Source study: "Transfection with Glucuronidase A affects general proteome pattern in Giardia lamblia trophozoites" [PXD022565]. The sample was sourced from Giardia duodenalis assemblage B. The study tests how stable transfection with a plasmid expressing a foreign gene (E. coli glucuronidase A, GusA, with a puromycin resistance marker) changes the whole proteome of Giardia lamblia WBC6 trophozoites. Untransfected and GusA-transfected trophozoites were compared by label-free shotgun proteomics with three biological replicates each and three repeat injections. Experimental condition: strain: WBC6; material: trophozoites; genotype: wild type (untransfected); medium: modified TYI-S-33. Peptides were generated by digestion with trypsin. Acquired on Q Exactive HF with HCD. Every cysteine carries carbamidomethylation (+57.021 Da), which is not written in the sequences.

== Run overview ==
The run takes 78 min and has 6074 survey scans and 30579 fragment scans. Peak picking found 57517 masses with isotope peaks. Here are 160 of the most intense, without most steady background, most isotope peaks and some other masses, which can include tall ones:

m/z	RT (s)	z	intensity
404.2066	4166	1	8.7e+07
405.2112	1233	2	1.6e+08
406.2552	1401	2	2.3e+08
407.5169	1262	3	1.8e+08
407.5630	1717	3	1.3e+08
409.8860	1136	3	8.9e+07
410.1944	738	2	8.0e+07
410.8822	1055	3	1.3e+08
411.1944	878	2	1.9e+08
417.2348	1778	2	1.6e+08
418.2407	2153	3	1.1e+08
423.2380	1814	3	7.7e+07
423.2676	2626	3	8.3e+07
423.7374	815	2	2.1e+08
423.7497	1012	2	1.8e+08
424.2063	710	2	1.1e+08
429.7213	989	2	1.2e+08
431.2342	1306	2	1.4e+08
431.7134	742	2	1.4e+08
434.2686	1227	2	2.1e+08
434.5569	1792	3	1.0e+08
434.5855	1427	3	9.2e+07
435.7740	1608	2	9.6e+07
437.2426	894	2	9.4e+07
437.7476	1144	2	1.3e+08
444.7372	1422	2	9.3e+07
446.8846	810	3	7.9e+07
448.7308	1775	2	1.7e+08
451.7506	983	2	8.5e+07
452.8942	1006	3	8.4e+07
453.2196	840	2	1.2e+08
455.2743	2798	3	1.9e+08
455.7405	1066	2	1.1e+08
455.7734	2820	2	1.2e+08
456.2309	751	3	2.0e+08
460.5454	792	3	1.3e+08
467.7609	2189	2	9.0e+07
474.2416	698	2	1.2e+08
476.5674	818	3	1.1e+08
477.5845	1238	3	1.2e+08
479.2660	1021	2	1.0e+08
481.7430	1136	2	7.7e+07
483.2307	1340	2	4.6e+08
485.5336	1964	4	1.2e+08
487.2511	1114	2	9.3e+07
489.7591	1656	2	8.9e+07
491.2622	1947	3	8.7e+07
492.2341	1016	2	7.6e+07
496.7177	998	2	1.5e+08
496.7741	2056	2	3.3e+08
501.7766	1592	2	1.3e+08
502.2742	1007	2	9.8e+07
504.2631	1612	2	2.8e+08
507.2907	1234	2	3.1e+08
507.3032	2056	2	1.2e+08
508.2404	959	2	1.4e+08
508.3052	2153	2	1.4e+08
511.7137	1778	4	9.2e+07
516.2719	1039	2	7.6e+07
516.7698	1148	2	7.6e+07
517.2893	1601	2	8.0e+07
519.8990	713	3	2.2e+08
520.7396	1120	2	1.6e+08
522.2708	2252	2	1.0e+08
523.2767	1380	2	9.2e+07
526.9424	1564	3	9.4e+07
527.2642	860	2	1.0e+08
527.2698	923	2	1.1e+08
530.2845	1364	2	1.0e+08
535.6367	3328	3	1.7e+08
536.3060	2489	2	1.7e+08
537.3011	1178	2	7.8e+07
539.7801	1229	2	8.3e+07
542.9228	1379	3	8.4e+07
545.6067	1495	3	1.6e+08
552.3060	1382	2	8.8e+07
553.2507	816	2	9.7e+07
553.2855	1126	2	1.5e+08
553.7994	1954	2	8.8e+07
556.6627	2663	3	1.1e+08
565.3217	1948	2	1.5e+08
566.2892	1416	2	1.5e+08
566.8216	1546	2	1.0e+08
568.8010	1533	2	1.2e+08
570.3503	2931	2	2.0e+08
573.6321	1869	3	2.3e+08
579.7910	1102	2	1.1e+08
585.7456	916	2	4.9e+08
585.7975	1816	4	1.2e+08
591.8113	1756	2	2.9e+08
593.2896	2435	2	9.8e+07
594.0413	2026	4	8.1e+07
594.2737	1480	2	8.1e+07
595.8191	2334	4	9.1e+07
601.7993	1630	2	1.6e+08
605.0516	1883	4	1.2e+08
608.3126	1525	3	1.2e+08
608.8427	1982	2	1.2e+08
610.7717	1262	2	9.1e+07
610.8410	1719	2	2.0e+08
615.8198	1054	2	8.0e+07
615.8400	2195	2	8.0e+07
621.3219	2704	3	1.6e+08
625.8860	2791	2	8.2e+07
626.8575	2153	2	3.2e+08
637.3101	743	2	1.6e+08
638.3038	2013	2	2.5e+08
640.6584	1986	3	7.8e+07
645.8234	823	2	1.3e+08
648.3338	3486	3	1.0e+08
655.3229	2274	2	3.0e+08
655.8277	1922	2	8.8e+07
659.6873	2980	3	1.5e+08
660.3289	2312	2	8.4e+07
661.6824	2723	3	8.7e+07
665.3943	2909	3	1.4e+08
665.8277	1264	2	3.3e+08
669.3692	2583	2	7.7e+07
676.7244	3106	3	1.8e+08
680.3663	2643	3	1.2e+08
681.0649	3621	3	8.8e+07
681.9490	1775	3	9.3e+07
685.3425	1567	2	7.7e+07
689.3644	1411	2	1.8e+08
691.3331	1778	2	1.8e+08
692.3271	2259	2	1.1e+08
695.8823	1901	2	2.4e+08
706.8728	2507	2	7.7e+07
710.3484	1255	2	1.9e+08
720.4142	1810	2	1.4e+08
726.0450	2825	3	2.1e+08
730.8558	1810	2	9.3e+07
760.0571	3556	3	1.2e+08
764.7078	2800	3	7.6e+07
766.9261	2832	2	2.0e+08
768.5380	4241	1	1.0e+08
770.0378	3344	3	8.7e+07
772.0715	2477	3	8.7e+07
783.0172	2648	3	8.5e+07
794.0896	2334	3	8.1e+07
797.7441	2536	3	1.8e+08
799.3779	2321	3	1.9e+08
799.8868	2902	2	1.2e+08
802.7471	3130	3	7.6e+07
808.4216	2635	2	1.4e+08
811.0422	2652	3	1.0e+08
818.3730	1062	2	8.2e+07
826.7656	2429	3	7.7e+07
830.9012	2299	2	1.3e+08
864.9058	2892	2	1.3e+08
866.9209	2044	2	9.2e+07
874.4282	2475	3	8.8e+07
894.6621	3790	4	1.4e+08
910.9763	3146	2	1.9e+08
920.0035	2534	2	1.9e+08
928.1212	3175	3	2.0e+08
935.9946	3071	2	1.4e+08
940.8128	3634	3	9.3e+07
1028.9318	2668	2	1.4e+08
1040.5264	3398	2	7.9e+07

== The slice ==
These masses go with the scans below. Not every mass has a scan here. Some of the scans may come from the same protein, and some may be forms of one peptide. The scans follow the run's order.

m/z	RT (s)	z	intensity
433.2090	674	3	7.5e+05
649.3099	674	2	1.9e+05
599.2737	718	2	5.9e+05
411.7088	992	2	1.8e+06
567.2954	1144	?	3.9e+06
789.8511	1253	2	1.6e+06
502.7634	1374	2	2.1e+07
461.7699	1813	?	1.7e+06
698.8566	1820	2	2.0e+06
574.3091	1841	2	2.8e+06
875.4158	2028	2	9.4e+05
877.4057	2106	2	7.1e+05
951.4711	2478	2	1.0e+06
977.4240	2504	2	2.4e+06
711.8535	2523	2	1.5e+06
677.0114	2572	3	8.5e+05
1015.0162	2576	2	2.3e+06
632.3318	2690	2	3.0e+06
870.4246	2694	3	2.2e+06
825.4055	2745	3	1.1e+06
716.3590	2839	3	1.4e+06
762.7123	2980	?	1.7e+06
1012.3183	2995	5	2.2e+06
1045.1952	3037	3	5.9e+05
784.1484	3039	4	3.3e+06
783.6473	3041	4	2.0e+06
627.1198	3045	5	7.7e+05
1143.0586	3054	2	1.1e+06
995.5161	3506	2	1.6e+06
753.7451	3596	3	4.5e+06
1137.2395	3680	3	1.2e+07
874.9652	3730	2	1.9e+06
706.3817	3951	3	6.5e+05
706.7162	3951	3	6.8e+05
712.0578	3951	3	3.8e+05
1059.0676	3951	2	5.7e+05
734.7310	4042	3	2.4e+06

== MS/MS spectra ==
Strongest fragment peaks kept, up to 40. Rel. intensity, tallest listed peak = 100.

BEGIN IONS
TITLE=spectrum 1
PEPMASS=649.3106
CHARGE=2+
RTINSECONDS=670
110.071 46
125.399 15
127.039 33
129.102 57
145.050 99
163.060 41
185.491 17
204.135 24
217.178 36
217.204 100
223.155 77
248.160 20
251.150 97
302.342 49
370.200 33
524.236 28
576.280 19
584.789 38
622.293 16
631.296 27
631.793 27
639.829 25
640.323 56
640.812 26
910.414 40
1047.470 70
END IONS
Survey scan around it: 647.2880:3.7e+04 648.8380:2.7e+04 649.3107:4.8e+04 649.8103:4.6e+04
Marked peaks: 248.160 -> y2 +TK, 910.414 -> y9, 1047.470 -> y10 +H, 524.236 -> y10(2+), 251.150 -> b2 +HL, 129.102 -> y1-18, 370.200 -> b3-18, 223.155 -> a2, 110.071 -> imm H
Best candidate: HLHSNTSDASTK
Confidence in the match: strong
Lower-ranked matches: n/a

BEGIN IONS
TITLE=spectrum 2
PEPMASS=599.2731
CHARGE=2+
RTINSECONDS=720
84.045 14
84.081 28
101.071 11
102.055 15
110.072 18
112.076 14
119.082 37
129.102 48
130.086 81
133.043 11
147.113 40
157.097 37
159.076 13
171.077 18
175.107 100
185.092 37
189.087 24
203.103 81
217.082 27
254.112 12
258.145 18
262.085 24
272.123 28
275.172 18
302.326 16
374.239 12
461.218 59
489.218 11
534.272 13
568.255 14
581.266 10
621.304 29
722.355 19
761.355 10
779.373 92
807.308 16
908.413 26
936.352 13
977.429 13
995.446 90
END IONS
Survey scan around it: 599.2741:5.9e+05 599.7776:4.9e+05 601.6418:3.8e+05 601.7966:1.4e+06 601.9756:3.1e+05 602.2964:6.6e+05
Marked peaks: 147.113 -> y1 +K, 275.172 -> y2 +Q, 374.239 -> y3 +V, 534.272 -> y4 +C, 621.304 -> y5 +S, 722.355 -> y6 +T, 779.373 -> y7 +G, 908.413 -> y8 +E, 995.446 -> y9 +S, 203.103 -> b2 +TT, 129.102 -> y1-18, 130.086 -> y1-17, 258.145 -> y2-17, 977.429 -> y9-18, 489.218 -> y9-18(2+), 185.092 -> b2-18, 272.123 -> b3-18, 175.107 -> a2, 159.076 -> int GT, 171.077 -> int TS-18, 189.087 -> int TS, 217.082 -> int SE, 84.045 -> imm E-18, 84.081 -> imm K-17, 101.071 -> imm Q, 102.055 -> imm E, 133.043 -> imm C(cam)
Best candidate: TTSEGTSCVQK
Confidence in the match: very strong
Lower-ranked matches: n/a

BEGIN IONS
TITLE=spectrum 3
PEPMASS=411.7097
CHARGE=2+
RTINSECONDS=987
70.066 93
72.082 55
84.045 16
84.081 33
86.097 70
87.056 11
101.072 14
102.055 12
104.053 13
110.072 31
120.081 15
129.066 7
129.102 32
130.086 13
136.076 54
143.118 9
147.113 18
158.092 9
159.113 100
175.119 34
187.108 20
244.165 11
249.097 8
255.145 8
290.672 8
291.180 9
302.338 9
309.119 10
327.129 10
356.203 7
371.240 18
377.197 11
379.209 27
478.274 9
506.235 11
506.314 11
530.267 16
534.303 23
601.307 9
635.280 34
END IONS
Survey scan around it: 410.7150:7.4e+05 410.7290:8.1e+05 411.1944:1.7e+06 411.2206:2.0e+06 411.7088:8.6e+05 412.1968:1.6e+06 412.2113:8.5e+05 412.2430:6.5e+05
Marked peaks: 175.119 -> y1 +R, 379.209 -> y3 +GF, 478.274 -> y4 +V, 158.092 -> y1-17, 327.129 -> b3-18, 102.055 -> a1, 72.082 -> imm V, 84.045 -> imm E-18, 101.072 -> imm Q, 120.081 -> imm F
Best candidate: ESQVGFR
Confidence in the match: moderate
Lower-ranked matches: n/a

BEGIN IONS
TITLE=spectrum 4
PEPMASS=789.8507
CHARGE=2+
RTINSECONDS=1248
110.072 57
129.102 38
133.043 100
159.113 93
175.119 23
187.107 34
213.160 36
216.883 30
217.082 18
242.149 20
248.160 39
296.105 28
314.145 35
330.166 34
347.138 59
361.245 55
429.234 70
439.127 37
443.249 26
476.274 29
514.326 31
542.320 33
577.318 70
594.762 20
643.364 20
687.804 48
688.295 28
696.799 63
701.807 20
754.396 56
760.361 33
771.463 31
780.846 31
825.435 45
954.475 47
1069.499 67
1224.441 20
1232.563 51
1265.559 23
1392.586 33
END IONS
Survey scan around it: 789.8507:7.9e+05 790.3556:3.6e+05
Marked peaks: 314.145 -> y3 +HSA, 754.396 -> y7, 825.435 -> y8 +A, 954.475 -> y9 +E, 1069.499 -> y10 +D, 1232.563 -> y11 +Y, 1392.586 -> y12 +C, 696.799 -> y12(2+), 187.107 -> b2 +SV, 347.138 -> b3 +C, 1265.559 -> b11, 701.807 -> b12(2+) +H, 687.804 -> y12-18(2+), 688.295 -> y12-17(2+), 159.113 -> a2, 780.846 -> prec-18(2+), 439.127 -> int CYD, 110.072 -> imm H, 133.043 -> imm C(cam)
Best candidate: SVCYDEAGNRLHSA
Confidence in the match: very strong
Lower-ranked matches: n/a

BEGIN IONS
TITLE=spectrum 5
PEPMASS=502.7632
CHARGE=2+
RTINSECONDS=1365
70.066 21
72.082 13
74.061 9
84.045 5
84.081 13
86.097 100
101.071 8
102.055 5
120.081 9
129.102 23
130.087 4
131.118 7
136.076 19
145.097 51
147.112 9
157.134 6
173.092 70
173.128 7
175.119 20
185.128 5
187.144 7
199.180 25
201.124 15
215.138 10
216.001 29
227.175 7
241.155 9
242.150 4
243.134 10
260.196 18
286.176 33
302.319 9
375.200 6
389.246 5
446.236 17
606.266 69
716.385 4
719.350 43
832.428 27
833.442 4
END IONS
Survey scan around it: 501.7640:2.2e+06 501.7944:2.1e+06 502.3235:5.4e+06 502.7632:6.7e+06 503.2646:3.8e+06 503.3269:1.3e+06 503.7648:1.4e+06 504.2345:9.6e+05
Marked peaks: 175.119 -> y1 +R, 375.200 -> y3 +AE, 446.236 -> y4 +A, 606.266 -> y5 +C, 719.350 -> y6 +I, 832.428 -> y7 +L, 173.092 -> b2 +TA, 286.176 -> b3 +L, 74.061 -> a1, 145.097 -> a2, 157.134 -> int AL-28, 185.128 -> int AL, 199.180 -> int LI-28, 227.175 -> int LI, 84.045 -> imm E-18, 86.097 -> imm L/I, 102.055 -> imm E
Best candidate: TALICAAER
Confidence in the match: very strong
Lower-ranked matches: n/a

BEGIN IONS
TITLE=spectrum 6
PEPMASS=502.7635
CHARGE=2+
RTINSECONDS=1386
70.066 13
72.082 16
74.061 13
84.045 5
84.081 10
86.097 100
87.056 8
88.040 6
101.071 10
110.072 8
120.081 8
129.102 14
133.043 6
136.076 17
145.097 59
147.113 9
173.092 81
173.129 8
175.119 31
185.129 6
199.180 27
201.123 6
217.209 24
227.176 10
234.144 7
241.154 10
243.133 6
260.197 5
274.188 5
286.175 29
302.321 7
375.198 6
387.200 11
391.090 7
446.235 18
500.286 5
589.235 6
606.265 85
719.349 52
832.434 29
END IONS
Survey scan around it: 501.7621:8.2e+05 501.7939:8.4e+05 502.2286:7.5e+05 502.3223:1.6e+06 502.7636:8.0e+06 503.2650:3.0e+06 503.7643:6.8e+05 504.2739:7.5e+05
The same precursor as scan 5 and at about the same time. Shared peaks include that scan's b2, b3, y1, y3, y4, y5, y6 and y7.
Marked peaks: 175.119 -> y1 +R, 375.198 -> y3 +AE, 446.235 -> y4 +A, 606.265 -> y5 +C, 719.349 -> y6 +I, 832.434 -> y7 +L, 173.092 -> b2 +TA, 286.175 -> b3 +L, 589.235 -> y5-17, 74.061 -> a1, 145.097 -> a2, 185.129 -> int AL, 199.180 -> int LI-28, 227.176 -> int LI, 84.045 -> imm E-18, 86.097 -> imm L/I, 133.043 -> imm C(cam)
Best candidate: TALICAAER
Confidence in the match: very strong
Lower-ranked matches: n/a

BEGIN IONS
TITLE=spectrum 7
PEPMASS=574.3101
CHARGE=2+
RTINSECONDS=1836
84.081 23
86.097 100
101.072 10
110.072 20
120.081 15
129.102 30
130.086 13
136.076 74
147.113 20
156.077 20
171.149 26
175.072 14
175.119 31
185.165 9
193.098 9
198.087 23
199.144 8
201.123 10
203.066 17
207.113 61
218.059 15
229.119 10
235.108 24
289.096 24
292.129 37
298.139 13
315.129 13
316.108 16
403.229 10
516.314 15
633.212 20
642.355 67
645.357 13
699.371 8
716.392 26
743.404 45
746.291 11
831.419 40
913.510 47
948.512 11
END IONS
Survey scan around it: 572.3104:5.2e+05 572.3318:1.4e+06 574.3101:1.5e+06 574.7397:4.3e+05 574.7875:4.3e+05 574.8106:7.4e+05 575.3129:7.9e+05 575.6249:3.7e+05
Marked peaks: 175.119 -> y1 +R, 642.355 -> y5, 743.404 -> y6 +T, 913.510 -> y8 +GL, 235.108 -> b2 +AY, 292.129 -> b3 +G, 207.113 -> a2, 86.097 -> imm L/I, 101.072 -> imm Q, 136.076 -> imm Y
Best candidate: AYGLTPEQLR
Confidence in the match: very strong
Lower-ranked matches: n/a

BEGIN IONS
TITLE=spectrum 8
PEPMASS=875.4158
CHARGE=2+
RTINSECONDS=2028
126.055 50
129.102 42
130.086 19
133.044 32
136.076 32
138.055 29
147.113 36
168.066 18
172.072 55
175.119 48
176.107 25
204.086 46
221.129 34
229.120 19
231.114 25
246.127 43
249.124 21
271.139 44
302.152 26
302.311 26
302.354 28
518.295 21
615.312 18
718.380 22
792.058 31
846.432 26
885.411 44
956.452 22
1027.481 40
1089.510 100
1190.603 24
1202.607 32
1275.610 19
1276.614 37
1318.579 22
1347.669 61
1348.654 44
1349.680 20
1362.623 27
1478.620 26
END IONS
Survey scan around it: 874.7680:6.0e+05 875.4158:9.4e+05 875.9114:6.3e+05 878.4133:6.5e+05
Marked peaks: 175.119 -> y1 +R, 518.295 -> y4 +ELT, 718.380 -> y6 +AE, 846.432 -> y7 +Q, 1089.510 -> y9 +NE, 1202.607 -> y10 +I, 1362.623 -> y11 +C, 229.120 -> b2 +LD, 133.044 -> imm C(cam)
Best candidate: LDSACINEQAEELTR as its M+1 isotope
Confidence in the match: very strong
Lower-ranked matches: n/a

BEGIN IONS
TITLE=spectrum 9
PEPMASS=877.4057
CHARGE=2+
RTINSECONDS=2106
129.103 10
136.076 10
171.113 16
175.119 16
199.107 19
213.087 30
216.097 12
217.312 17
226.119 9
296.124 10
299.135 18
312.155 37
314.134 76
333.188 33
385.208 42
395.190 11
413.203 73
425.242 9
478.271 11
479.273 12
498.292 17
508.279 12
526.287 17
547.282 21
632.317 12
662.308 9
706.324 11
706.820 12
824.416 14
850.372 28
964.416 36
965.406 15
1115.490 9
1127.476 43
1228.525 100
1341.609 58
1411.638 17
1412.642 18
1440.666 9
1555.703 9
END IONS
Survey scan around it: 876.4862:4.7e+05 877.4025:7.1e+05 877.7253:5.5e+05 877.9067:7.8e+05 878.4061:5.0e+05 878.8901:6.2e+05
Marked peaks: 175.119 -> y1 +R, 333.188 -> y3 +SA, 547.282 -> y5 +VD, 662.308 -> y6 +D, 850.372 -> y8 +GM, 964.416 -> y9 +N, 1127.476 -> y10 +Y, 1228.525 -> y11 +T, 1341.609 -> y12 +I, 1440.666 -> y13 +V, 1555.703 -> y14 +D, 199.107 -> b2 +TP, 314.134 -> b3 +D, 413.203 -> b4 +V, 526.287 -> b5 +I, 296.124 -> b3-18, 395.190 -> b4-18, 508.279 -> b5-18, 171.113 -> a2, 385.208 -> a4, 498.292 -> a5, 213.087 -> int PD, 312.155 -> int PDV, 425.242 -> int PDVI, 136.076 -> imm Y
Best candidate: TPDVITYNGMDVDSAR
Confidence in the match: very strong
Lower-ranked matches: n/a

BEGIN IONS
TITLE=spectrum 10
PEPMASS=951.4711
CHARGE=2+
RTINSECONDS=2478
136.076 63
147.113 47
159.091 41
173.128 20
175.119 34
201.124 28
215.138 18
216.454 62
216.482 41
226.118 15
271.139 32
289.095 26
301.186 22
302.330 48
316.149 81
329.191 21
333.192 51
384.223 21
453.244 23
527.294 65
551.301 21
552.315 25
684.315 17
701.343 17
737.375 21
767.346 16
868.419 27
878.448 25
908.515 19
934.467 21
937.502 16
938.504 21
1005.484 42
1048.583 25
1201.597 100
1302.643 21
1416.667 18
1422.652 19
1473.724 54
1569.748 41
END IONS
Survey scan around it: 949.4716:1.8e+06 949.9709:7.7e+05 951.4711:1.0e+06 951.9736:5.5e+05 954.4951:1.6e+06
Marked peaks: 147.113 -> y1 +K, 333.192 -> y2 +W, 551.301 -> y4 +AF, 868.419 -> y7 +TSE, 1005.484 -> y8 +H, 1201.597 -> y10 +PV, 1302.643 -> y11 +T, 1473.724 -> y13 +GN, 316.149 -> b3 +SDL, 701.343 -> b7, 1569.748 -> b15, 684.315 -> b7-17, 159.091 -> imm W
Best candidate: SDLLGNTPVHTSEAFWK
Confidence in the match: very strong
Lower-ranked matches: n/a
From: Vacuolar ATP synthase subunit H (QR46_2334, A0A132NU93)

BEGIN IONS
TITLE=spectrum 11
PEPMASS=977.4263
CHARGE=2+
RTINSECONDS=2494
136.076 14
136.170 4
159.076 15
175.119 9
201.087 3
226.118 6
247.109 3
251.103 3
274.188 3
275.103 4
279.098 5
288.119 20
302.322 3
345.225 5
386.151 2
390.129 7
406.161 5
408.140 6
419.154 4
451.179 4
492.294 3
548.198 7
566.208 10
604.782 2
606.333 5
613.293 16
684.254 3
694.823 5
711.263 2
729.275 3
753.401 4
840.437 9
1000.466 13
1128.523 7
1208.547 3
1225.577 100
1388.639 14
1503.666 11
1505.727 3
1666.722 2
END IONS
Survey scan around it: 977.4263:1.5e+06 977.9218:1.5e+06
Marked peaks: 175.119 -> y1 +R, 274.188 -> y2 +V, 345.225 -> y3 +A, 492.294 -> y4 +F, 606.333 -> y5 +N, 753.401 -> y6 +F, 840.437 -> y7 +S, 1000.466 -> y8 +C, 1128.523 -> y9 +Q, 1225.577 -> y10 +P, 613.293 -> y10(2+), 1388.639 -> y11 +Y, 694.823 -> y11(2+), 1503.666 -> y12 +D, 1666.722 -> y13 +Y, 159.076 -> b2 +SA, 288.119 -> b3 +E, 451.179 -> b4 +Y, 566.208 -> b5 +D, 729.275 -> b6 +Y, 1208.547 -> y10-17, 604.782 -> y10-17(2+), 548.198 -> b5-18, 711.263 -> b6-18, 201.087 -> int AE, 226.118 -> int PQ, 251.103 -> int YD-28, 279.098 -> int YD, 386.151 -> int PQC, 390.129 -> int EYD-18, 408.140 -> int EYD, 136.076 -> imm Y
Best candidate: SAEYDYPQCSFNFAVR
Confidence in the match: very strong
Lower-ranked matches: n/a

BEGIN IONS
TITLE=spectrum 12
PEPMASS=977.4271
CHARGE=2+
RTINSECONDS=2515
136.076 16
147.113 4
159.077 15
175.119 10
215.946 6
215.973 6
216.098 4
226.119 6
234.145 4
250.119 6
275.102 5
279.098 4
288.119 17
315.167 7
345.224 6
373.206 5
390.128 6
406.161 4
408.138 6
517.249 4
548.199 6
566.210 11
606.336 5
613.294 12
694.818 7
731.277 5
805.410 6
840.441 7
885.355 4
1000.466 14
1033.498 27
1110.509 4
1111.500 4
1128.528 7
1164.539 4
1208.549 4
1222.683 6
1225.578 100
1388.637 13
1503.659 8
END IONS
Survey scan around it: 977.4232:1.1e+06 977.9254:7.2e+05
The same precursor as scan 11 and at about the same time. Shared peaks include scan 11's y7, y8, y9, y10, y10(2+), y11, y11(2+) and y12.
Marked peaks: 175.119 -> y1 +R, 345.224 -> y3 +AV, 606.336 -> y5 +NF, 840.441 -> y7 +SF, 1000.466 -> y8 +C, 1128.528 -> y9 +Q, 1225.578 -> y10 +P, 613.294 -> y10(2+), 1388.637 -> y11 +Y, 694.818 -> y11(2+), 1503.659 -> y12 +D, 159.077 -> b2 +SA, 288.119 -> b3 +E, 566.210 -> b5 +YD, 1110.509 -> y9-18, 1111.500 -> y9-17, 1208.549 -> y10-17, 548.199 -> b5-18, 226.119 -> int PQ, 279.098 -> int YD, 390.128 -> int EYD-18, 408.138 -> int EYD, 136.076 -> imm Y
Best candidate: SAEYDYPQCSFNFAVR
Confidence in the match: very strong
Lower-ranked matches: n/a

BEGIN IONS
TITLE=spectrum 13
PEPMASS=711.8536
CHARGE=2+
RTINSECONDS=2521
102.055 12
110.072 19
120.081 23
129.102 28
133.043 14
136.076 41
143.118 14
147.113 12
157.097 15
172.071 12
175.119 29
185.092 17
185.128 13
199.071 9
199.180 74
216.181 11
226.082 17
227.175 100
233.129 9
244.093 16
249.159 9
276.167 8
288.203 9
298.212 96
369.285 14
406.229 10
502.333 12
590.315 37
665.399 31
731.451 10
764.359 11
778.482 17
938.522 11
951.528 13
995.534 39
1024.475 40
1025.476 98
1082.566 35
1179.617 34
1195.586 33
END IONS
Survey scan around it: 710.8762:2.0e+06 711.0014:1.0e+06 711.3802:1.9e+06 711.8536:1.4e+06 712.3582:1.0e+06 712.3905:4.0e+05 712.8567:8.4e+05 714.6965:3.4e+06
Marked peaks: 175.119 -> y1 +R, 288.203 -> y2 +L, 502.333 -> y4 +TL, 665.399 -> y5 +Y, 778.482 -> y6 +I, 938.522 -> y7 +C, 995.534 -> y8 +G, 1082.566 -> y9 +S, 1179.617 -> y10 +P, 590.315 -> y10(2+), 244.093 -> b2 +EN, 226.082 -> b2-18, 102.055 -> a1, 133.043 -> imm C(cam), 136.076 -> imm Y
Best candidate: ENPSGCIYTLLR
Confidence in the match: moderate
Lower-ranked matches: ENPSGCIYTLIR (very weak)
The sequence fits with Ile and with Leu.
From: Vacuolar ATP synthase subunit H (QR46_2334, A0A132NU93)
Likely also present: LLAVPYGWDSATK, 2+, precursor 710.88. Ions: 147.113 -> y1, 227.175 -> b2, 298.212 -> b3, 406.229 -> y4, 764.359 -> y7, 1024.475 -> y9

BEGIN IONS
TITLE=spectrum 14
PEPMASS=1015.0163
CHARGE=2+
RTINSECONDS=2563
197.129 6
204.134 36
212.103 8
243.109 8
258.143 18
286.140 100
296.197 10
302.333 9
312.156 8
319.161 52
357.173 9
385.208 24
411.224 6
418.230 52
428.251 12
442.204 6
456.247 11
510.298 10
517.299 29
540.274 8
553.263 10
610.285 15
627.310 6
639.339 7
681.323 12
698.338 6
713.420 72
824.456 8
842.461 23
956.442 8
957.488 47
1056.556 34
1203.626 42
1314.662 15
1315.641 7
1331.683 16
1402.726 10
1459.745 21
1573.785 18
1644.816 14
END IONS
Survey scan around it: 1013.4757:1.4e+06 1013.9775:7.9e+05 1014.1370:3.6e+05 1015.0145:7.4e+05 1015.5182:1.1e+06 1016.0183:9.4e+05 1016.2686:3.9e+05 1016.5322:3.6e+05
Marked peaks: 204.134 -> y2 +GK, 319.161 -> y3 +D, 418.230 -> y4 +V, 517.299 -> y5 +V, 713.420 -> y7 +PV, 842.461 -> y8 +E, 957.488 -> y9 +D, 1056.556 -> y10 +V, 1203.626 -> y11 +F, 1331.683 -> y12 +Q, 1402.726 -> y13 +A, 1459.745 -> y14 +G, 1573.785 -> y15 +N, 1644.816 -> y16 +A, 286.140 -> b3 +DGL, 385.208 -> b4 +V, 456.247 -> b5 +A, 627.310 -> b7 +NG, 824.456 -> y8-18, 1314.662 -> y12-17, 553.263 -> b6-17, 610.285 -> b7-17, 681.323 -> b8-17, 956.442 -> b10-17, 258.143 -> a3, 428.251 -> a5, 197.129 -> int PV, 243.109 -> int ANG, 296.197 -> int PVV
Best candidate: DGLVANGAQFVDEPVVVDGK
Confidence in the match: very strong
Lower-ranked matches: n/a

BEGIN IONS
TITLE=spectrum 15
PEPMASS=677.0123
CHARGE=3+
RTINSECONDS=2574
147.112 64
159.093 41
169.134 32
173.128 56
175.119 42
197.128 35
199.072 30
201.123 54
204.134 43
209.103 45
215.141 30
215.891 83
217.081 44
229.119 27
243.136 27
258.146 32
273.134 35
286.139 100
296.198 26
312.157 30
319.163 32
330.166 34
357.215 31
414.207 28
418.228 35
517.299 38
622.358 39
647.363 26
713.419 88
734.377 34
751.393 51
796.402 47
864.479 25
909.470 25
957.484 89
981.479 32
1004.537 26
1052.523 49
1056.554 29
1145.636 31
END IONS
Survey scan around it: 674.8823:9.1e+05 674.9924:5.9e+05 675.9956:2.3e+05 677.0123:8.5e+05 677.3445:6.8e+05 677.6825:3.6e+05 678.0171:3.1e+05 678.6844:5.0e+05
Same neutral mass as scan 14, in a different charge state and at about the same time. Recurring here: that scan's b3, y2, y3, y4, y5, y7, y9 and y10.
Marked peaks: 147.112 -> y1 +K, 204.134 -> y2 +G, 319.163 -> y3 +D, 418.228 -> y4 +V, 517.299 -> y5 +V, 713.419 -> y7 +PV, 357.215 -> y7(2+), 957.484 -> y9 +DE, 1056.554 -> y10 +V, 286.139 -> b3 +DGL, 258.146 -> a3, 296.198 -> int PVV
Best candidate: DGLVANGAQFVDEPVVVDGK
Confidence in the match: strong
Lower-ranked matches: n/a

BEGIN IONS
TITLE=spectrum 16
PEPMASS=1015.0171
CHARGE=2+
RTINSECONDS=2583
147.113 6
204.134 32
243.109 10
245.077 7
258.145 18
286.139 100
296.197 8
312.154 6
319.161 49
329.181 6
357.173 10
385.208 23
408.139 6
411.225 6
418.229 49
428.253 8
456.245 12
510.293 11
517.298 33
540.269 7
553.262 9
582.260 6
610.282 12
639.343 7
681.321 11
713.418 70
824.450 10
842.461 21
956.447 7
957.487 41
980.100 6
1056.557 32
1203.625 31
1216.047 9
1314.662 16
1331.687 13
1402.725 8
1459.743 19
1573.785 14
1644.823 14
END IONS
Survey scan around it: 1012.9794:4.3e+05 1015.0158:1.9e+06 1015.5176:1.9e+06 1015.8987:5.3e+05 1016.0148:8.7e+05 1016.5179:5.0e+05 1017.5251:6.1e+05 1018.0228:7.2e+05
The same precursor as scan 14 and at about the same time. Recurring here: scan 14's y9, y10, y11, y12, y13, y14, y15 and y16.
Marked peaks: 147.113 -> y1 +K, 204.134 -> y2 +G, 319.161 -> y3 +D, 418.229 -> y4 +V, 517.298 -> y5 +V, 713.418 -> y7 +PV, 842.461 -> y8 +E, 957.487 -> y9 +D, 1056.557 -> y10 +V, 1203.625 -> y11 +F, 1331.687 -> y12 +Q, 1402.725 -> y13 +A, 1459.743 -> y14 +G, 1573.785 -> y15 +N, 1644.823 -> y16 +A, 286.139 -> b3 +DGL, 385.208 -> b4 +V, 456.245 -> b5 +A, 824.450 -> y8-18, 1314.662 -> y12-17, 553.262 -> b6-17, 610.282 -> b7-17, 681.321 -> b8-17, 956.447 -> b10-17, 258.145 -> a3, 428.253 -> a5, 243.109 -> int ANG, 245.077 -> int DE, 296.197 -> int PVV, 510.293 -> int PVVVD
Best candidate: DGLVANGAQFVDEPVVVDGK
Confidence in the match: very strong
Lower-ranked matches: n/a

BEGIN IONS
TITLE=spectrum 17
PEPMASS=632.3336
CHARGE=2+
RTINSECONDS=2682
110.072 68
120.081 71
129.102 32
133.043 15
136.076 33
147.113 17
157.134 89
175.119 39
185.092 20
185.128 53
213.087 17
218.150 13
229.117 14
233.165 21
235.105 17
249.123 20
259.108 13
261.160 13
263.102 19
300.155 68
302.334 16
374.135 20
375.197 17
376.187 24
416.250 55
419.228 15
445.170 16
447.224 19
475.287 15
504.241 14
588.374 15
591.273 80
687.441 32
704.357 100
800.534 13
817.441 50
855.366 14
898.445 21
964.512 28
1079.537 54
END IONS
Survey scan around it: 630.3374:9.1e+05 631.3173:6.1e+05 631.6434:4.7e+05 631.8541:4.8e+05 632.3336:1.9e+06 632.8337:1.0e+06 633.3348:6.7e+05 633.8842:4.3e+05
Marked peaks: 175.119 -> y1 +R, 375.197 -> y3 +AE, 504.241 -> y4 +E, 591.273 -> y5 +S, 704.357 -> y6 +L, 817.441 -> y7 +L, 964.512 -> y8 +F, 1079.537 -> y9 +D, 185.128 -> b2 +AL, 300.155 -> b3 +D, 447.224 -> b4 +F, 157.134 -> a2, 419.228 -> a4, 229.117 -> int LD, 233.165 -> int FL-28, 235.105 -> int DF-28, 261.160 -> int FL, 263.102 -> int DF, 376.187 -> int LDF, 120.081 -> imm F
Best candidate: ALDFLLSEAER
Confidence in the match: very strong
Lower-ranked matches: n/a

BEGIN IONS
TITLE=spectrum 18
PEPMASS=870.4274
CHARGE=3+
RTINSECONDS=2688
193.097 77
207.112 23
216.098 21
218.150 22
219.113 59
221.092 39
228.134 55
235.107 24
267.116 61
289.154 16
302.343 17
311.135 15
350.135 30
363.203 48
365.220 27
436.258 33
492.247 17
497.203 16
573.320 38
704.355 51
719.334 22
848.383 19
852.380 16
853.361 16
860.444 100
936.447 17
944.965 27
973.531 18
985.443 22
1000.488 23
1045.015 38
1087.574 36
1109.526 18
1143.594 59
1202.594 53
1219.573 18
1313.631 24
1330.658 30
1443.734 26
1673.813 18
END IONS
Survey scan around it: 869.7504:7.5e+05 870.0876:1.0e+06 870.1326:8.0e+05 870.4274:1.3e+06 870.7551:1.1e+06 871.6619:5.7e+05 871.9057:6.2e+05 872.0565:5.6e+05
Marked peaks: 218.150 -> y2 +AK, 365.220 -> y3 +F, 436.258 -> y4 +A, 573.320 -> y5 +H, 704.355 -> y6 +M, 860.444 -> y8 +GV, 973.531 -> y9 +L, 1087.574 -> y10 +N, 1202.594 -> y11 +D, 1330.658 -> y12 +Q, 1443.734 -> y13 +L, 1673.813 -> y15 +TE, 944.965 -> y17(2+) +SQ, 228.134 -> b3 +GLG, 719.334 -> b7, 1313.631 -> y12-17, 936.447 -> y17-17(2+), 1000.488 -> y18-17(2+), 193.097 -> int GY-28, 216.098 -> int QS, 219.113 -> int AF, 221.092 -> int GY, 350.135 -> int GYE
Best candidate: GLGYEAQSQTELQDNLGVMHAFAK as its M+2 isotope
Confidence in the match: weak
Lower-ranked matches: GLGYEAQ[+0.9840]SQTELQDNLGVMHAFAK as its M+1 isotope (very weak); GLGYEAQSQ[+0.9840]TELQDNLGVMHAFAK as its M+1 isotope (very weak)
The 1 Da shift has two readings: isotope or deamidation.

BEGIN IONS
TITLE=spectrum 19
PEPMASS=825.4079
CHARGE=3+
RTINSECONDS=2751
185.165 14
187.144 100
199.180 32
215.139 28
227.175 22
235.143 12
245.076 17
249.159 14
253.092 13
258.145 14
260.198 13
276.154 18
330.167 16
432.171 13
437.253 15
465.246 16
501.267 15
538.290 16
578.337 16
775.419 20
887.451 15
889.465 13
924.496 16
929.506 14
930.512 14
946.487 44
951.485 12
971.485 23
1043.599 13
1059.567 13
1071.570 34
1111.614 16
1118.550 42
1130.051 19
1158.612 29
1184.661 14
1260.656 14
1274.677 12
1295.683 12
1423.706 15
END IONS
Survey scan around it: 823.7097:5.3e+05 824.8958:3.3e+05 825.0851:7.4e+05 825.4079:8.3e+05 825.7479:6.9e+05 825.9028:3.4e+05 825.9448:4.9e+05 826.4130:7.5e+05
Marked peaks: 260.198 -> y2 +IK, 187.144 -> y3(2+) +L, 1158.612 -> y10, 1295.683 -> y11 +H, 951.485 -> y17(2+), 1130.051 -> y20(2+) +DEL, 215.139 -> b2 +TL, 330.167 -> b3 +D, 929.506 -> y8-17, 930.512 -> y8-17 13C
Best candidate: TLDELETYAAAHPDSCNLVLIK as its M+1 isotope
Confidence in the match: moderate
Lower-ranked matches: n/a

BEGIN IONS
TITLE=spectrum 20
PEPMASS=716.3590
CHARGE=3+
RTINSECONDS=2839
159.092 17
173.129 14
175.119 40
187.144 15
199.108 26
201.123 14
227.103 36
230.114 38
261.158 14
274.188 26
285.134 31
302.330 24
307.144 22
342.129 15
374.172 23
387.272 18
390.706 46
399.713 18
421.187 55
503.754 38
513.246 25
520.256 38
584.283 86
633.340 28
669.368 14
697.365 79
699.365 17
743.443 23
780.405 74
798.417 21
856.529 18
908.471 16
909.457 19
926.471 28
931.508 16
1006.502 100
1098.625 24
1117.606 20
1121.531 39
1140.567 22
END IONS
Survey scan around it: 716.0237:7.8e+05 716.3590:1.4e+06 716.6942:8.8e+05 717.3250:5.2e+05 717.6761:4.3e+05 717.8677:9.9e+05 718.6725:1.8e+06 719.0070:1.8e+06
Marked peaks: 307.144 -> y2 +CK, 421.187 -> y3 +N, 520.256 -> y4 +V, 633.340 -> y5 +L, 780.405 -> y6 +F, 390.706 -> y6(2+), 909.457 -> y7 +E, 1006.502 -> y8 +P, 503.754 -> y8(2+), 1121.531 -> y9 +D, 285.134 -> b2 +HF, 513.246 -> b4 +VE, 584.283 -> b5 +A, 697.365 -> b6 +L, 798.417 -> b7 +T, 399.713 -> b7(2+), 926.471 -> b8 +Q, 1140.567 -> b10 +VD, 908.471 -> b8-18, 669.368 -> a6, 199.108 -> int PE-28, 227.103 -> int PE, 230.114 -> int TQ, 261.158 -> int FL, 342.129 -> int DPE, 374.172 -> int PEF
Best candidate: HFVEALTQVDPEFLVNCK as its M+1 isotope
Confidence in the match: very strong
Lower-ranked matches: n/a

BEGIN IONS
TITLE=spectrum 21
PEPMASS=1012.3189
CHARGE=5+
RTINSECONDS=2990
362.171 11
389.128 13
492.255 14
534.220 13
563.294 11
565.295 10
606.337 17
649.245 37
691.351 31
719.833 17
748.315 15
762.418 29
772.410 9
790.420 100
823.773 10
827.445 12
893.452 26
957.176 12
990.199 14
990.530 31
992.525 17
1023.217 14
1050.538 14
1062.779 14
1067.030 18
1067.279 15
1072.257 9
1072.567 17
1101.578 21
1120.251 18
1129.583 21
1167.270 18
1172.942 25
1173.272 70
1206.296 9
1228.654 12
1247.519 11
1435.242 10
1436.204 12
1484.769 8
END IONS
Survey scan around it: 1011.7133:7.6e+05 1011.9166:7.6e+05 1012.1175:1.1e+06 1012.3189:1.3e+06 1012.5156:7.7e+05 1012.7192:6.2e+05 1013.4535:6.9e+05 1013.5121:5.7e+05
Marked peaks: nothing assigned
Best candidate: no confident match

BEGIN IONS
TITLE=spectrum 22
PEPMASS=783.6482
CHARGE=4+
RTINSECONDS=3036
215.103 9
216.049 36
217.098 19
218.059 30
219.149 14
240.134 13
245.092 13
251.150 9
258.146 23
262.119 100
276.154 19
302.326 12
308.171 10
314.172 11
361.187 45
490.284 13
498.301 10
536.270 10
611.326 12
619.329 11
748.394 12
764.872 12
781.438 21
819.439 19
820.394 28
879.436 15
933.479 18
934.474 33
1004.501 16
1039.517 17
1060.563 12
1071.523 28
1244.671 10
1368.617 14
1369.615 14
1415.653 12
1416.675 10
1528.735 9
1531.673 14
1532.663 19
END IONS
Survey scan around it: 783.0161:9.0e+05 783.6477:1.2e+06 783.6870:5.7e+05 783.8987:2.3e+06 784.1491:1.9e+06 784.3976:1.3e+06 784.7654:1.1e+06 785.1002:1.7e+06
Marked peaks: 276.154 -> y2 +EK, 490.284 -> y4 +TL, 619.329 -> y5 +E, 819.439 -> y7 +TV, 934.474 -> y8 +D, 1071.523 -> y9 +H, 536.270 -> y9(2+), 1415.653 -> y12 +NTE, 1528.735 -> y13 +L, 764.872 -> y13(2+), 262.119 -> b2 +FN, 361.187 -> b3 +V, 611.326 -> b5 +LH, 781.438 -> b7 +GI, 258.146 -> y2-18, 879.436 -> y15-17(2+), 245.092 -> b2-17, 251.150 -> int LH, 308.171 -> int LHG
Best candidate: FNVLHGIKEDGFFVLNTEHDTVETLEK
Confidence in the match: strong
Lower-ranked matches: n/a

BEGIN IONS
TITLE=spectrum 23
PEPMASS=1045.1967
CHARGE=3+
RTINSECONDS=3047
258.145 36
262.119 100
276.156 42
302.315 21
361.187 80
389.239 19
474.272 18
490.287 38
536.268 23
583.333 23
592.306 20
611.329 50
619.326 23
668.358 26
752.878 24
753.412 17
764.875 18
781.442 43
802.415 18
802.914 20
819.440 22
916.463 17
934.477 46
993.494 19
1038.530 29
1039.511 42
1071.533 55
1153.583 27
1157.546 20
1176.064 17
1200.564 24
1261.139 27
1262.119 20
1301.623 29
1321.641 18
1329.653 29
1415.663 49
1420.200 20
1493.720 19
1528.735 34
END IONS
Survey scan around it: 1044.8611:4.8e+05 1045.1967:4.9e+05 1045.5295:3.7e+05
Marked peaks: 276.156 -> y2 +EK, 389.239 -> y3 +L, 490.287 -> y4 +T, 619.326 -> y5 +E, 819.440 -> y7 +TV, 934.477 -> y8 +D, 1071.533 -> y9 +H, 536.268 -> y9(2+), 1200.564 -> y10 +E, 1301.623 -> y11 +T, 1415.663 -> y12 +N, 1528.735 -> y13 +L, 764.875 -> y13(2+), 1176.064 -> y20(2+), 1261.139 -> y22(2+) +GI, 1329.653 -> y23(2+) +H, 262.119 -> b2 +FN, 361.187 -> b3 +V, 474.272 -> b4 +L, 611.329 -> b5 +H, 668.358 -> b6 +G, 781.442 -> b7 +I, 1153.583 -> b10 +KED, 752.878 -> b13(2+) +GFF, 802.415 -> b14(2+) +V, 1321.641 -> b23(2+), 258.145 -> y2-18, 916.463 -> y8-18, 1420.200 -> b25-17(2+), 583.333 -> a5, 1038.530 -> prec-18(3+), 802.914 -> b14(2+) 13C
Best candidate: FNVLHGIKEDGFFVLNTEHDTVETLEK as its M+2 isotope
Confidence in the match: very strong
Lower-ranked matches: n/a

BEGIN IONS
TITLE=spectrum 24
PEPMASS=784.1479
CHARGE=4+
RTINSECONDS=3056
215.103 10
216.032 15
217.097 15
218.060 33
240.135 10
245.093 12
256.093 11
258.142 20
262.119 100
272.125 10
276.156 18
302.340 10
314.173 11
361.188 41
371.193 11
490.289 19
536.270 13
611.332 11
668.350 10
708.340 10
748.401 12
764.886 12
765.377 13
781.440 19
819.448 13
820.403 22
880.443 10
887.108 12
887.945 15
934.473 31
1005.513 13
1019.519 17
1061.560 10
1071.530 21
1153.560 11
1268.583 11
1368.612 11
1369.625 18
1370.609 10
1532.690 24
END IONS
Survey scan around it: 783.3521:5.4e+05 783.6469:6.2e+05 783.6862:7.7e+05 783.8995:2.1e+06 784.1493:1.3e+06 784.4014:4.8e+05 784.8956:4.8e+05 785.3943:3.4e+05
Marked peaks: 276.156 -> y2 +EK, 490.289 -> y4 +TL, 819.448 -> y7 +TVE, 934.473 -> y8 +D, 1071.530 -> y9 +H, 536.270 -> y9(2+), 708.340 -> y12(2+) +NTE, 764.886 -> y13(2+) +L, 887.945 -> y15(2+) +FV, 262.119 -> b2 +FN, 361.188 -> b3 +V, 611.332 -> b5 +LH, 668.350 -> b6 +G, 781.440 -> b7 +I, 258.142 -> y2-18, 245.093 -> b2-17
Best candidate: FNVLHGIKEDGFFVLNTEHDTVETLEK as its M+2 isotope
Confidence in the match: very strong
Lower-ranked matches: n/a

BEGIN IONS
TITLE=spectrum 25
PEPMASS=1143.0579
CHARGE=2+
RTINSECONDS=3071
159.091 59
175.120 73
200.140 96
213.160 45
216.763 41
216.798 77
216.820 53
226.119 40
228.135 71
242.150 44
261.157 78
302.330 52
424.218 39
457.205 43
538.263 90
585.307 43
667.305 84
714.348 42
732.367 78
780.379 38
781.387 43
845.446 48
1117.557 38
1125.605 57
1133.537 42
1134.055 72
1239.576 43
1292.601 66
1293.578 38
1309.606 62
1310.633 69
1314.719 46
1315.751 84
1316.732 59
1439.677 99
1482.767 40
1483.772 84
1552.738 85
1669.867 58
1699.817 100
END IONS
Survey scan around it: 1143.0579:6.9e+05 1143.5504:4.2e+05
Marked peaks: 175.120 -> y1 +R, 732.367 -> y7, 1292.601 -> y13, 1699.817 -> y16 +YMI, 228.135 -> b2 +LN, 714.348 -> y7-18, 200.140 -> a2, 1134.055 -> prec-18(2+)
Best candidate: LNSGTIYMIGDSLTSDVTGANR
Confidence in the match: weak
Lower-ranked matches: n/a

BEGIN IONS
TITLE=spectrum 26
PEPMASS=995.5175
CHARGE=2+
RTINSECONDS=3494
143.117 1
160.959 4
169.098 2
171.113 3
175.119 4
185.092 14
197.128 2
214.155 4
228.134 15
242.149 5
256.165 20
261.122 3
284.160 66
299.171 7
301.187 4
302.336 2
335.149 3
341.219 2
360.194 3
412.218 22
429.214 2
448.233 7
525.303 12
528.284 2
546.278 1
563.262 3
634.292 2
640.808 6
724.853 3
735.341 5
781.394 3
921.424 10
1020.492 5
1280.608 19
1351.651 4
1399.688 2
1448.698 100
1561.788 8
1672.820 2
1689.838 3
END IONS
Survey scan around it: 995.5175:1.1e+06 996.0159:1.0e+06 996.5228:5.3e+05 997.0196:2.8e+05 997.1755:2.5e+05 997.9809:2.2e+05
Marked peaks: nothing assigned
Best candidate: unassigned

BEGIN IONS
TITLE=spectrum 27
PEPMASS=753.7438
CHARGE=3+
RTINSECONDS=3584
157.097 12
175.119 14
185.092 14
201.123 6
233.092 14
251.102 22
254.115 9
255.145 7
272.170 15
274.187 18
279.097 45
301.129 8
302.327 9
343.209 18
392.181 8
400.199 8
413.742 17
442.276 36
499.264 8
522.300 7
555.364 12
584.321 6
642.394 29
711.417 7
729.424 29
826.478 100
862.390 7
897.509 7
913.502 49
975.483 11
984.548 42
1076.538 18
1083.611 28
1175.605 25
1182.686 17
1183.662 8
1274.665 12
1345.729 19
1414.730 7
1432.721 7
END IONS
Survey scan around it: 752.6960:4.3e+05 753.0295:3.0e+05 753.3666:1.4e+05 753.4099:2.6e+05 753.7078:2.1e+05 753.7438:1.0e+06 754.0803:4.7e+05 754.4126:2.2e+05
Marked peaks: 175.119 -> y1 +R, 272.170 -> y2 +P, 343.209 -> y3 +A, 442.276 -> y4 +V, 555.364 -> y5 +I, 642.394 -> y6 +S, 729.424 -> y7 +S, 826.478 -> y8 +P, 413.742 -> y8(2+), 913.502 -> y9 +S, 984.548 -> y10 +A, 1083.611 -> y11 +V, 1182.686 -> y12 +V, 279.097 -> b2 +YD, 392.181 -> b3 +L, 1076.538 -> b9, 1175.605 -> b10 +V, 1274.665 -> b11 +V, 1345.729 -> b12 +A, 255.145 -> y2-17, 711.417 -> y7-18, 1414.730 -> b13-18, 251.102 -> a2, 157.097 -> int SP-28, 185.092 -> int SP, 201.123 -> int SI, 301.129 -> int HY, 400.199 -> int VHY, 499.264 -> int VHYV
Best candidate: YDLTALVHYVVASPSSIVAPR as its M+1 isotope
Confidence in the match: very strong
Lower-ranked matches: n/a

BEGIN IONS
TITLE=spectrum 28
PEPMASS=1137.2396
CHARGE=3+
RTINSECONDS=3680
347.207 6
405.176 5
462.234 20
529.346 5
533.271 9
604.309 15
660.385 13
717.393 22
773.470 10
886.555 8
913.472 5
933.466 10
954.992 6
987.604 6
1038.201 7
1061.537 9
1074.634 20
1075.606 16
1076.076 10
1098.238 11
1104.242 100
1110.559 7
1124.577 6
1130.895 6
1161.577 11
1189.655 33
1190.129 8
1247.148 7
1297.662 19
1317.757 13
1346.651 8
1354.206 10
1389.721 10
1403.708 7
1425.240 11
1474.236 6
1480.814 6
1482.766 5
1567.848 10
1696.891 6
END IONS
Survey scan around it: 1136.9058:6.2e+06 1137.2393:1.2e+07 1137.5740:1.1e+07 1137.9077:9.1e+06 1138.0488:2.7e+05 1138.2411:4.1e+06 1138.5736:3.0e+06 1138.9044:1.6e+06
Marked peaks: 1480.814 -> y12, 1076.076 -> y19(2+), 1124.577 -> y20(2+) +P, 347.207 -> y3-18
Best candidate: GGDFLLSEDDLPQGIVSGEDLLQLIWSM[+15.9949]AKF
Confidence in the match: weak
Lower-ranked matches: n/a

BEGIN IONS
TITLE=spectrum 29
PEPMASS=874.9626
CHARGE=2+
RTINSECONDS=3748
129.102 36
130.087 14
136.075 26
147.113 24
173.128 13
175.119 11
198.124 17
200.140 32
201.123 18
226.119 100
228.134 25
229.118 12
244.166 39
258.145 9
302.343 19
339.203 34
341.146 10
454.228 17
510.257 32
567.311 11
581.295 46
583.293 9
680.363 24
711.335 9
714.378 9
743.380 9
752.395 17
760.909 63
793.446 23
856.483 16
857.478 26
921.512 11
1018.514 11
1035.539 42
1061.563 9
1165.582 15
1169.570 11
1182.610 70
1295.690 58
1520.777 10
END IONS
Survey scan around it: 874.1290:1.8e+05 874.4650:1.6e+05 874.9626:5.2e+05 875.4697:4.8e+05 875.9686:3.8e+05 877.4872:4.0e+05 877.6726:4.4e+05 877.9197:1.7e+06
Marked peaks: 147.113 -> y1 +K, 510.257 -> y4 +SFE, 581.295 -> y5 +A, 680.363 -> y6 +V, 793.446 -> y7 +L, 921.512 -> y8 +Q, 1035.539 -> y9 +N, 1182.610 -> y10 +F, 1295.690 -> y11 +L, 760.909 -> y13(2+) +PQ, 229.118 -> b2 +LD, 454.228 -> b4 +PQ, 567.311 -> b5 +L, 714.378 -> b6 +F, 129.102 -> y1-18, 130.087 -> y1-17, 258.145 -> y2-18, 1018.514 -> y9-17, 1165.582 -> y10-17, 583.293 -> y10-17(2+), 752.395 -> y13-17(2+), 201.123 -> a2, 198.124 -> int PQ-28, 226.119 -> int PQ, 339.203 -> int PQL, 341.146 -> int DPQ
Best candidate: LDPQLFNQLVASFEK
Confidence in the match: very strong
Lower-ranked matches: n/a
From: Vacuolar ATP synthase subunit H (QR46_2334, A0A132NU93)

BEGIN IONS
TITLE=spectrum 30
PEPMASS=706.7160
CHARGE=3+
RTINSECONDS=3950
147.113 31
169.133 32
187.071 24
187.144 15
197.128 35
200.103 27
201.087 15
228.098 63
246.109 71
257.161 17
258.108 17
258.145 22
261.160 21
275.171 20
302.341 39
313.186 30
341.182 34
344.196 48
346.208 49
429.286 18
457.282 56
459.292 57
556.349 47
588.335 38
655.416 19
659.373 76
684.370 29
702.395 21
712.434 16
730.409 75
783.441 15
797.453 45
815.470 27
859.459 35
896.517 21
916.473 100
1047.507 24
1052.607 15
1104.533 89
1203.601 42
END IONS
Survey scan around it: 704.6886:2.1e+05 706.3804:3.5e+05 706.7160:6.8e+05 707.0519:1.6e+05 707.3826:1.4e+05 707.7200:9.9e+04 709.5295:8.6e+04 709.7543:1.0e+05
Marked peaks: 147.113 -> y1 +K, 275.171 -> y2 +Q, 346.208 -> y3 +A, 459.292 -> y4 +L, 588.335 -> y5 +E, 659.373 -> y6 +A, 730.409 -> y7 +A, 859.459 -> y8 +E, 916.473 -> y9 +G, 1047.507 -> y10 +M, 1104.533 -> y11 +G, 1203.601 -> y12 +V, 246.109 -> b3 +SGT, 815.470 -> b8, 257.161 -> y2-18, 258.145 -> y2-17, 228.098 -> b3-18, 341.182 -> b4-18, 684.370 -> b7-18, 797.453 -> b8-18, 896.517 -> b9-18, 1052.607 -> b11-18, 169.133 -> int PV-28, 187.071 -> int GE, 197.128 -> int PV, 200.103 -> int AQ, 201.087 -> int EA, 258.108 -> int GEA, 261.160 -> int FL, 313.186 -> int LAQ, 344.196 -> int PVF, 457.282 -> int LPVF, 556.349 -> int PVFLV, 655.416 -> int PVFLVV
Best candidate: SGTLPVFLVVGMGEAAELAQK as its M+1 isotope
Confidence in the match: very strong
Lower-ranked matches: n/a

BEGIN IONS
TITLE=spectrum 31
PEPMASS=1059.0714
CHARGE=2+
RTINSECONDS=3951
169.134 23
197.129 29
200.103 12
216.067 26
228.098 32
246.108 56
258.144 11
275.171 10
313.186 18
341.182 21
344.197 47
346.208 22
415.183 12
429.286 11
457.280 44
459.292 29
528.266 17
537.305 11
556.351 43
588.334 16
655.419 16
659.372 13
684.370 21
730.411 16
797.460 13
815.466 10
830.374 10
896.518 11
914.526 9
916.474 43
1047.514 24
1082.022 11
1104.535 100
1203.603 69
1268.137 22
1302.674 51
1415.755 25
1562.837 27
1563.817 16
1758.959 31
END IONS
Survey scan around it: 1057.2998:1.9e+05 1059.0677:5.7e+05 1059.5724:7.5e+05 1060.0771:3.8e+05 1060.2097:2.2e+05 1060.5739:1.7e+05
Marked peaks: 275.171 -> y2 +QK, 346.208 -> y3 +A, 459.292 -> y4 +L, 588.334 -> y5 +E, 659.372 -> y6 +A, 730.411 -> y7 +A, 916.474 -> y9 +GE, 1047.514 -> y10 +M, 1104.535 -> y11 +G, 1203.603 -> y12 +V, 1302.674 -> y13 +V, 1415.755 -> y14 +L, 1562.837 -> y15 +F, 1758.959 -> y17 +PV, 246.108 -> b3 +SGT, 815.466 -> b8, 914.526 -> b9 +V, 258.144 -> y2-17, 228.098 -> b3-18, 341.182 -> b4-18, 537.305 -> b6-18, 684.370 -> b7-18, 797.460 -> b8-18, 896.518 -> b9-18, 169.134 -> int PV-28, 197.129 -> int PV, 200.103 -> int AQ, 313.186 -> int LAQ, 344.197 -> int PVF, 457.280 -> int LPVF, 556.351 -> int PVFLV, 655.419 -> int PVFLVV
Best candidate: SGTLPVFLVVGMGEAAELAQK
Confidence in the match: very strong
Lower-ranked matches: n/a

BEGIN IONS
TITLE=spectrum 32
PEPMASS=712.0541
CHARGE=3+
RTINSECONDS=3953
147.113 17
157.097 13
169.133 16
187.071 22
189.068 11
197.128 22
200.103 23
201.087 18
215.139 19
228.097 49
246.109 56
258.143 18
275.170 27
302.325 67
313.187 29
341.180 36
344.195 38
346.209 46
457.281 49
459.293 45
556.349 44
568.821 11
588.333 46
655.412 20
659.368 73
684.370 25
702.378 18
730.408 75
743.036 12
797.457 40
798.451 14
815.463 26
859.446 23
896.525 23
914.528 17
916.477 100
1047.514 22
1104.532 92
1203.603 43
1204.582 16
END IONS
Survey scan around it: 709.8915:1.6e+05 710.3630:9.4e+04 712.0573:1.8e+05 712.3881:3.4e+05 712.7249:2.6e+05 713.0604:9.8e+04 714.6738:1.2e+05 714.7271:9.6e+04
Marked peaks: 147.113 -> y1 +K, 275.170 -> y2 +Q, 346.209 -> y3 +A, 459.293 -> y4 +L, 588.333 -> y5 +E, 659.368 -> y6 +A, 730.408 -> y7 +A, 859.446 -> y8 +E, 916.477 -> y9 +G, 246.109 -> b3 +SGT, 702.378 -> b7, 815.463 -> b8 +L, 914.528 -> b9 +V, 258.143 -> y2-17, 228.097 -> b3-18, 341.180 -> b4-18, 684.370 -> b7-18, 797.457 -> b8-18, 896.525 -> b9-18, 157.097 -> int VG, 169.133 -> int PV-28, 187.071 -> int GE, 197.128 -> int PV, 200.103 -> int AQ, 201.087 -> int EA, 215.139 -> int TL, 313.187 -> int LAQ, 344.195 -> int PVF, 457.281 -> int LPVF, 556.349 -> int PVFLV, 655.412 -> int PVFLVV
Best candidate: SGTLPVFLVVGM[+15.9949]GEAAELAQK as its M+1 isotope
Confidence in the match: strong
Lower-ranked matches: n/a

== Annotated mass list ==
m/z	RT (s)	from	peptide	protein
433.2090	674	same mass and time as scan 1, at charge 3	HLHSNTSDASTK	-
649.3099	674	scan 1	HLHSNTSDASTK	-
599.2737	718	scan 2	TTSEGTSCVQK	-
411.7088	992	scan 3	ESQVGFR (uncertain)	-
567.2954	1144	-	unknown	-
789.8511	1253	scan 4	SVCYDEAGNRLHSA	-
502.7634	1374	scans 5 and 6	TALICAAER	-
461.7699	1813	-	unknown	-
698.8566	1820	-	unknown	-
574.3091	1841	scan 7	AYGLTPEQLR	-
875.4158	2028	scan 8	LDSACINEQAEELTR as its M+1 isotope	-
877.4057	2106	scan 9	TPDVITYNGMDVDSAR	-
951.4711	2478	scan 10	SDLLGNTPVHTSEAFWK	Vacuolar ATP synthase subunit H (A0A132NU93)
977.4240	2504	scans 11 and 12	SAEYDYPQCSFNFAVR	-
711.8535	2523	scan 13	ENPSGCIYTLLR (I or L uncertain)	Vacuolar ATP synthase subunit H (A0A132NU93)
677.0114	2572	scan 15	DGLVANGAQFVDEPVVVDGK	-
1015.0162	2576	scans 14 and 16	DGLVANGAQFVDEPVVVDGK	-
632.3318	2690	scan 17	ALDFLLSEAER	-
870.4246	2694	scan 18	GLGYEAQSQTELQDNLGVMHAFAK as its M+2 isotope (uncertain)	-
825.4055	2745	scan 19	TLDELETYAAAHPDSCNLVLIK as its M+1 isotope (uncertain)	-
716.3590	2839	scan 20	HFVEALTQVDPEFLVNCK as its M+1 isotope	-
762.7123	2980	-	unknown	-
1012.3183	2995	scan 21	unknown	-
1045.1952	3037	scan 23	FNVLHGIKEDGFFVLNTEHDTVETLEK as its M+2 isotope	-
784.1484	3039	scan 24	FNVLHGIKEDGFFVLNTEHDTVETLEK as its M+2 isotope	-
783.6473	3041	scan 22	FNVLHGIKEDGFFVLNTEHDTVETLEK	-
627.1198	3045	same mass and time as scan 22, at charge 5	FNVLHGIKEDGFFVLNTEHDTVETLEK	-
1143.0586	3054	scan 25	LNSGTIYMIGDSLTSDVTGANR (uncertain)	-
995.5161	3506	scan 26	unknown	-
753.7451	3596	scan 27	YDLTALVHYVVASPSSIVAPR as its M+1 isotope	-
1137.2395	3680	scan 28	GGDFLLSEDDLPQGIVSGEDLLQLIWSM[+15.9949]AKF (only a guess)	-
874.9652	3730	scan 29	LDPQLFNQLVASFEK	Vacuolar ATP synthase subunit H (A0A132NU93)
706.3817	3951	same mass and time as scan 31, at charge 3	SGTLPVFLVVGMGEAAELAQK	-
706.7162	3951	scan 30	SGTLPVFLVVGMGEAAELAQK as its M+1 isotope	-
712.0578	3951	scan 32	SGTLPVFLVVGM[+15.9949]GEAAELAQK as its M+1 isotope	-
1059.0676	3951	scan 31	SGTLPVFLVVGMGEAAELAQK	-
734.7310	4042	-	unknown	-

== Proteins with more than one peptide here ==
- Scans 10, 13 and 29: 3 peptides of Vacuolar ATP synthase subunit H (QR46_2334, A0A132NU93). These scans cover residues 118-132, 406-417 and 442-458 of its 551 residues.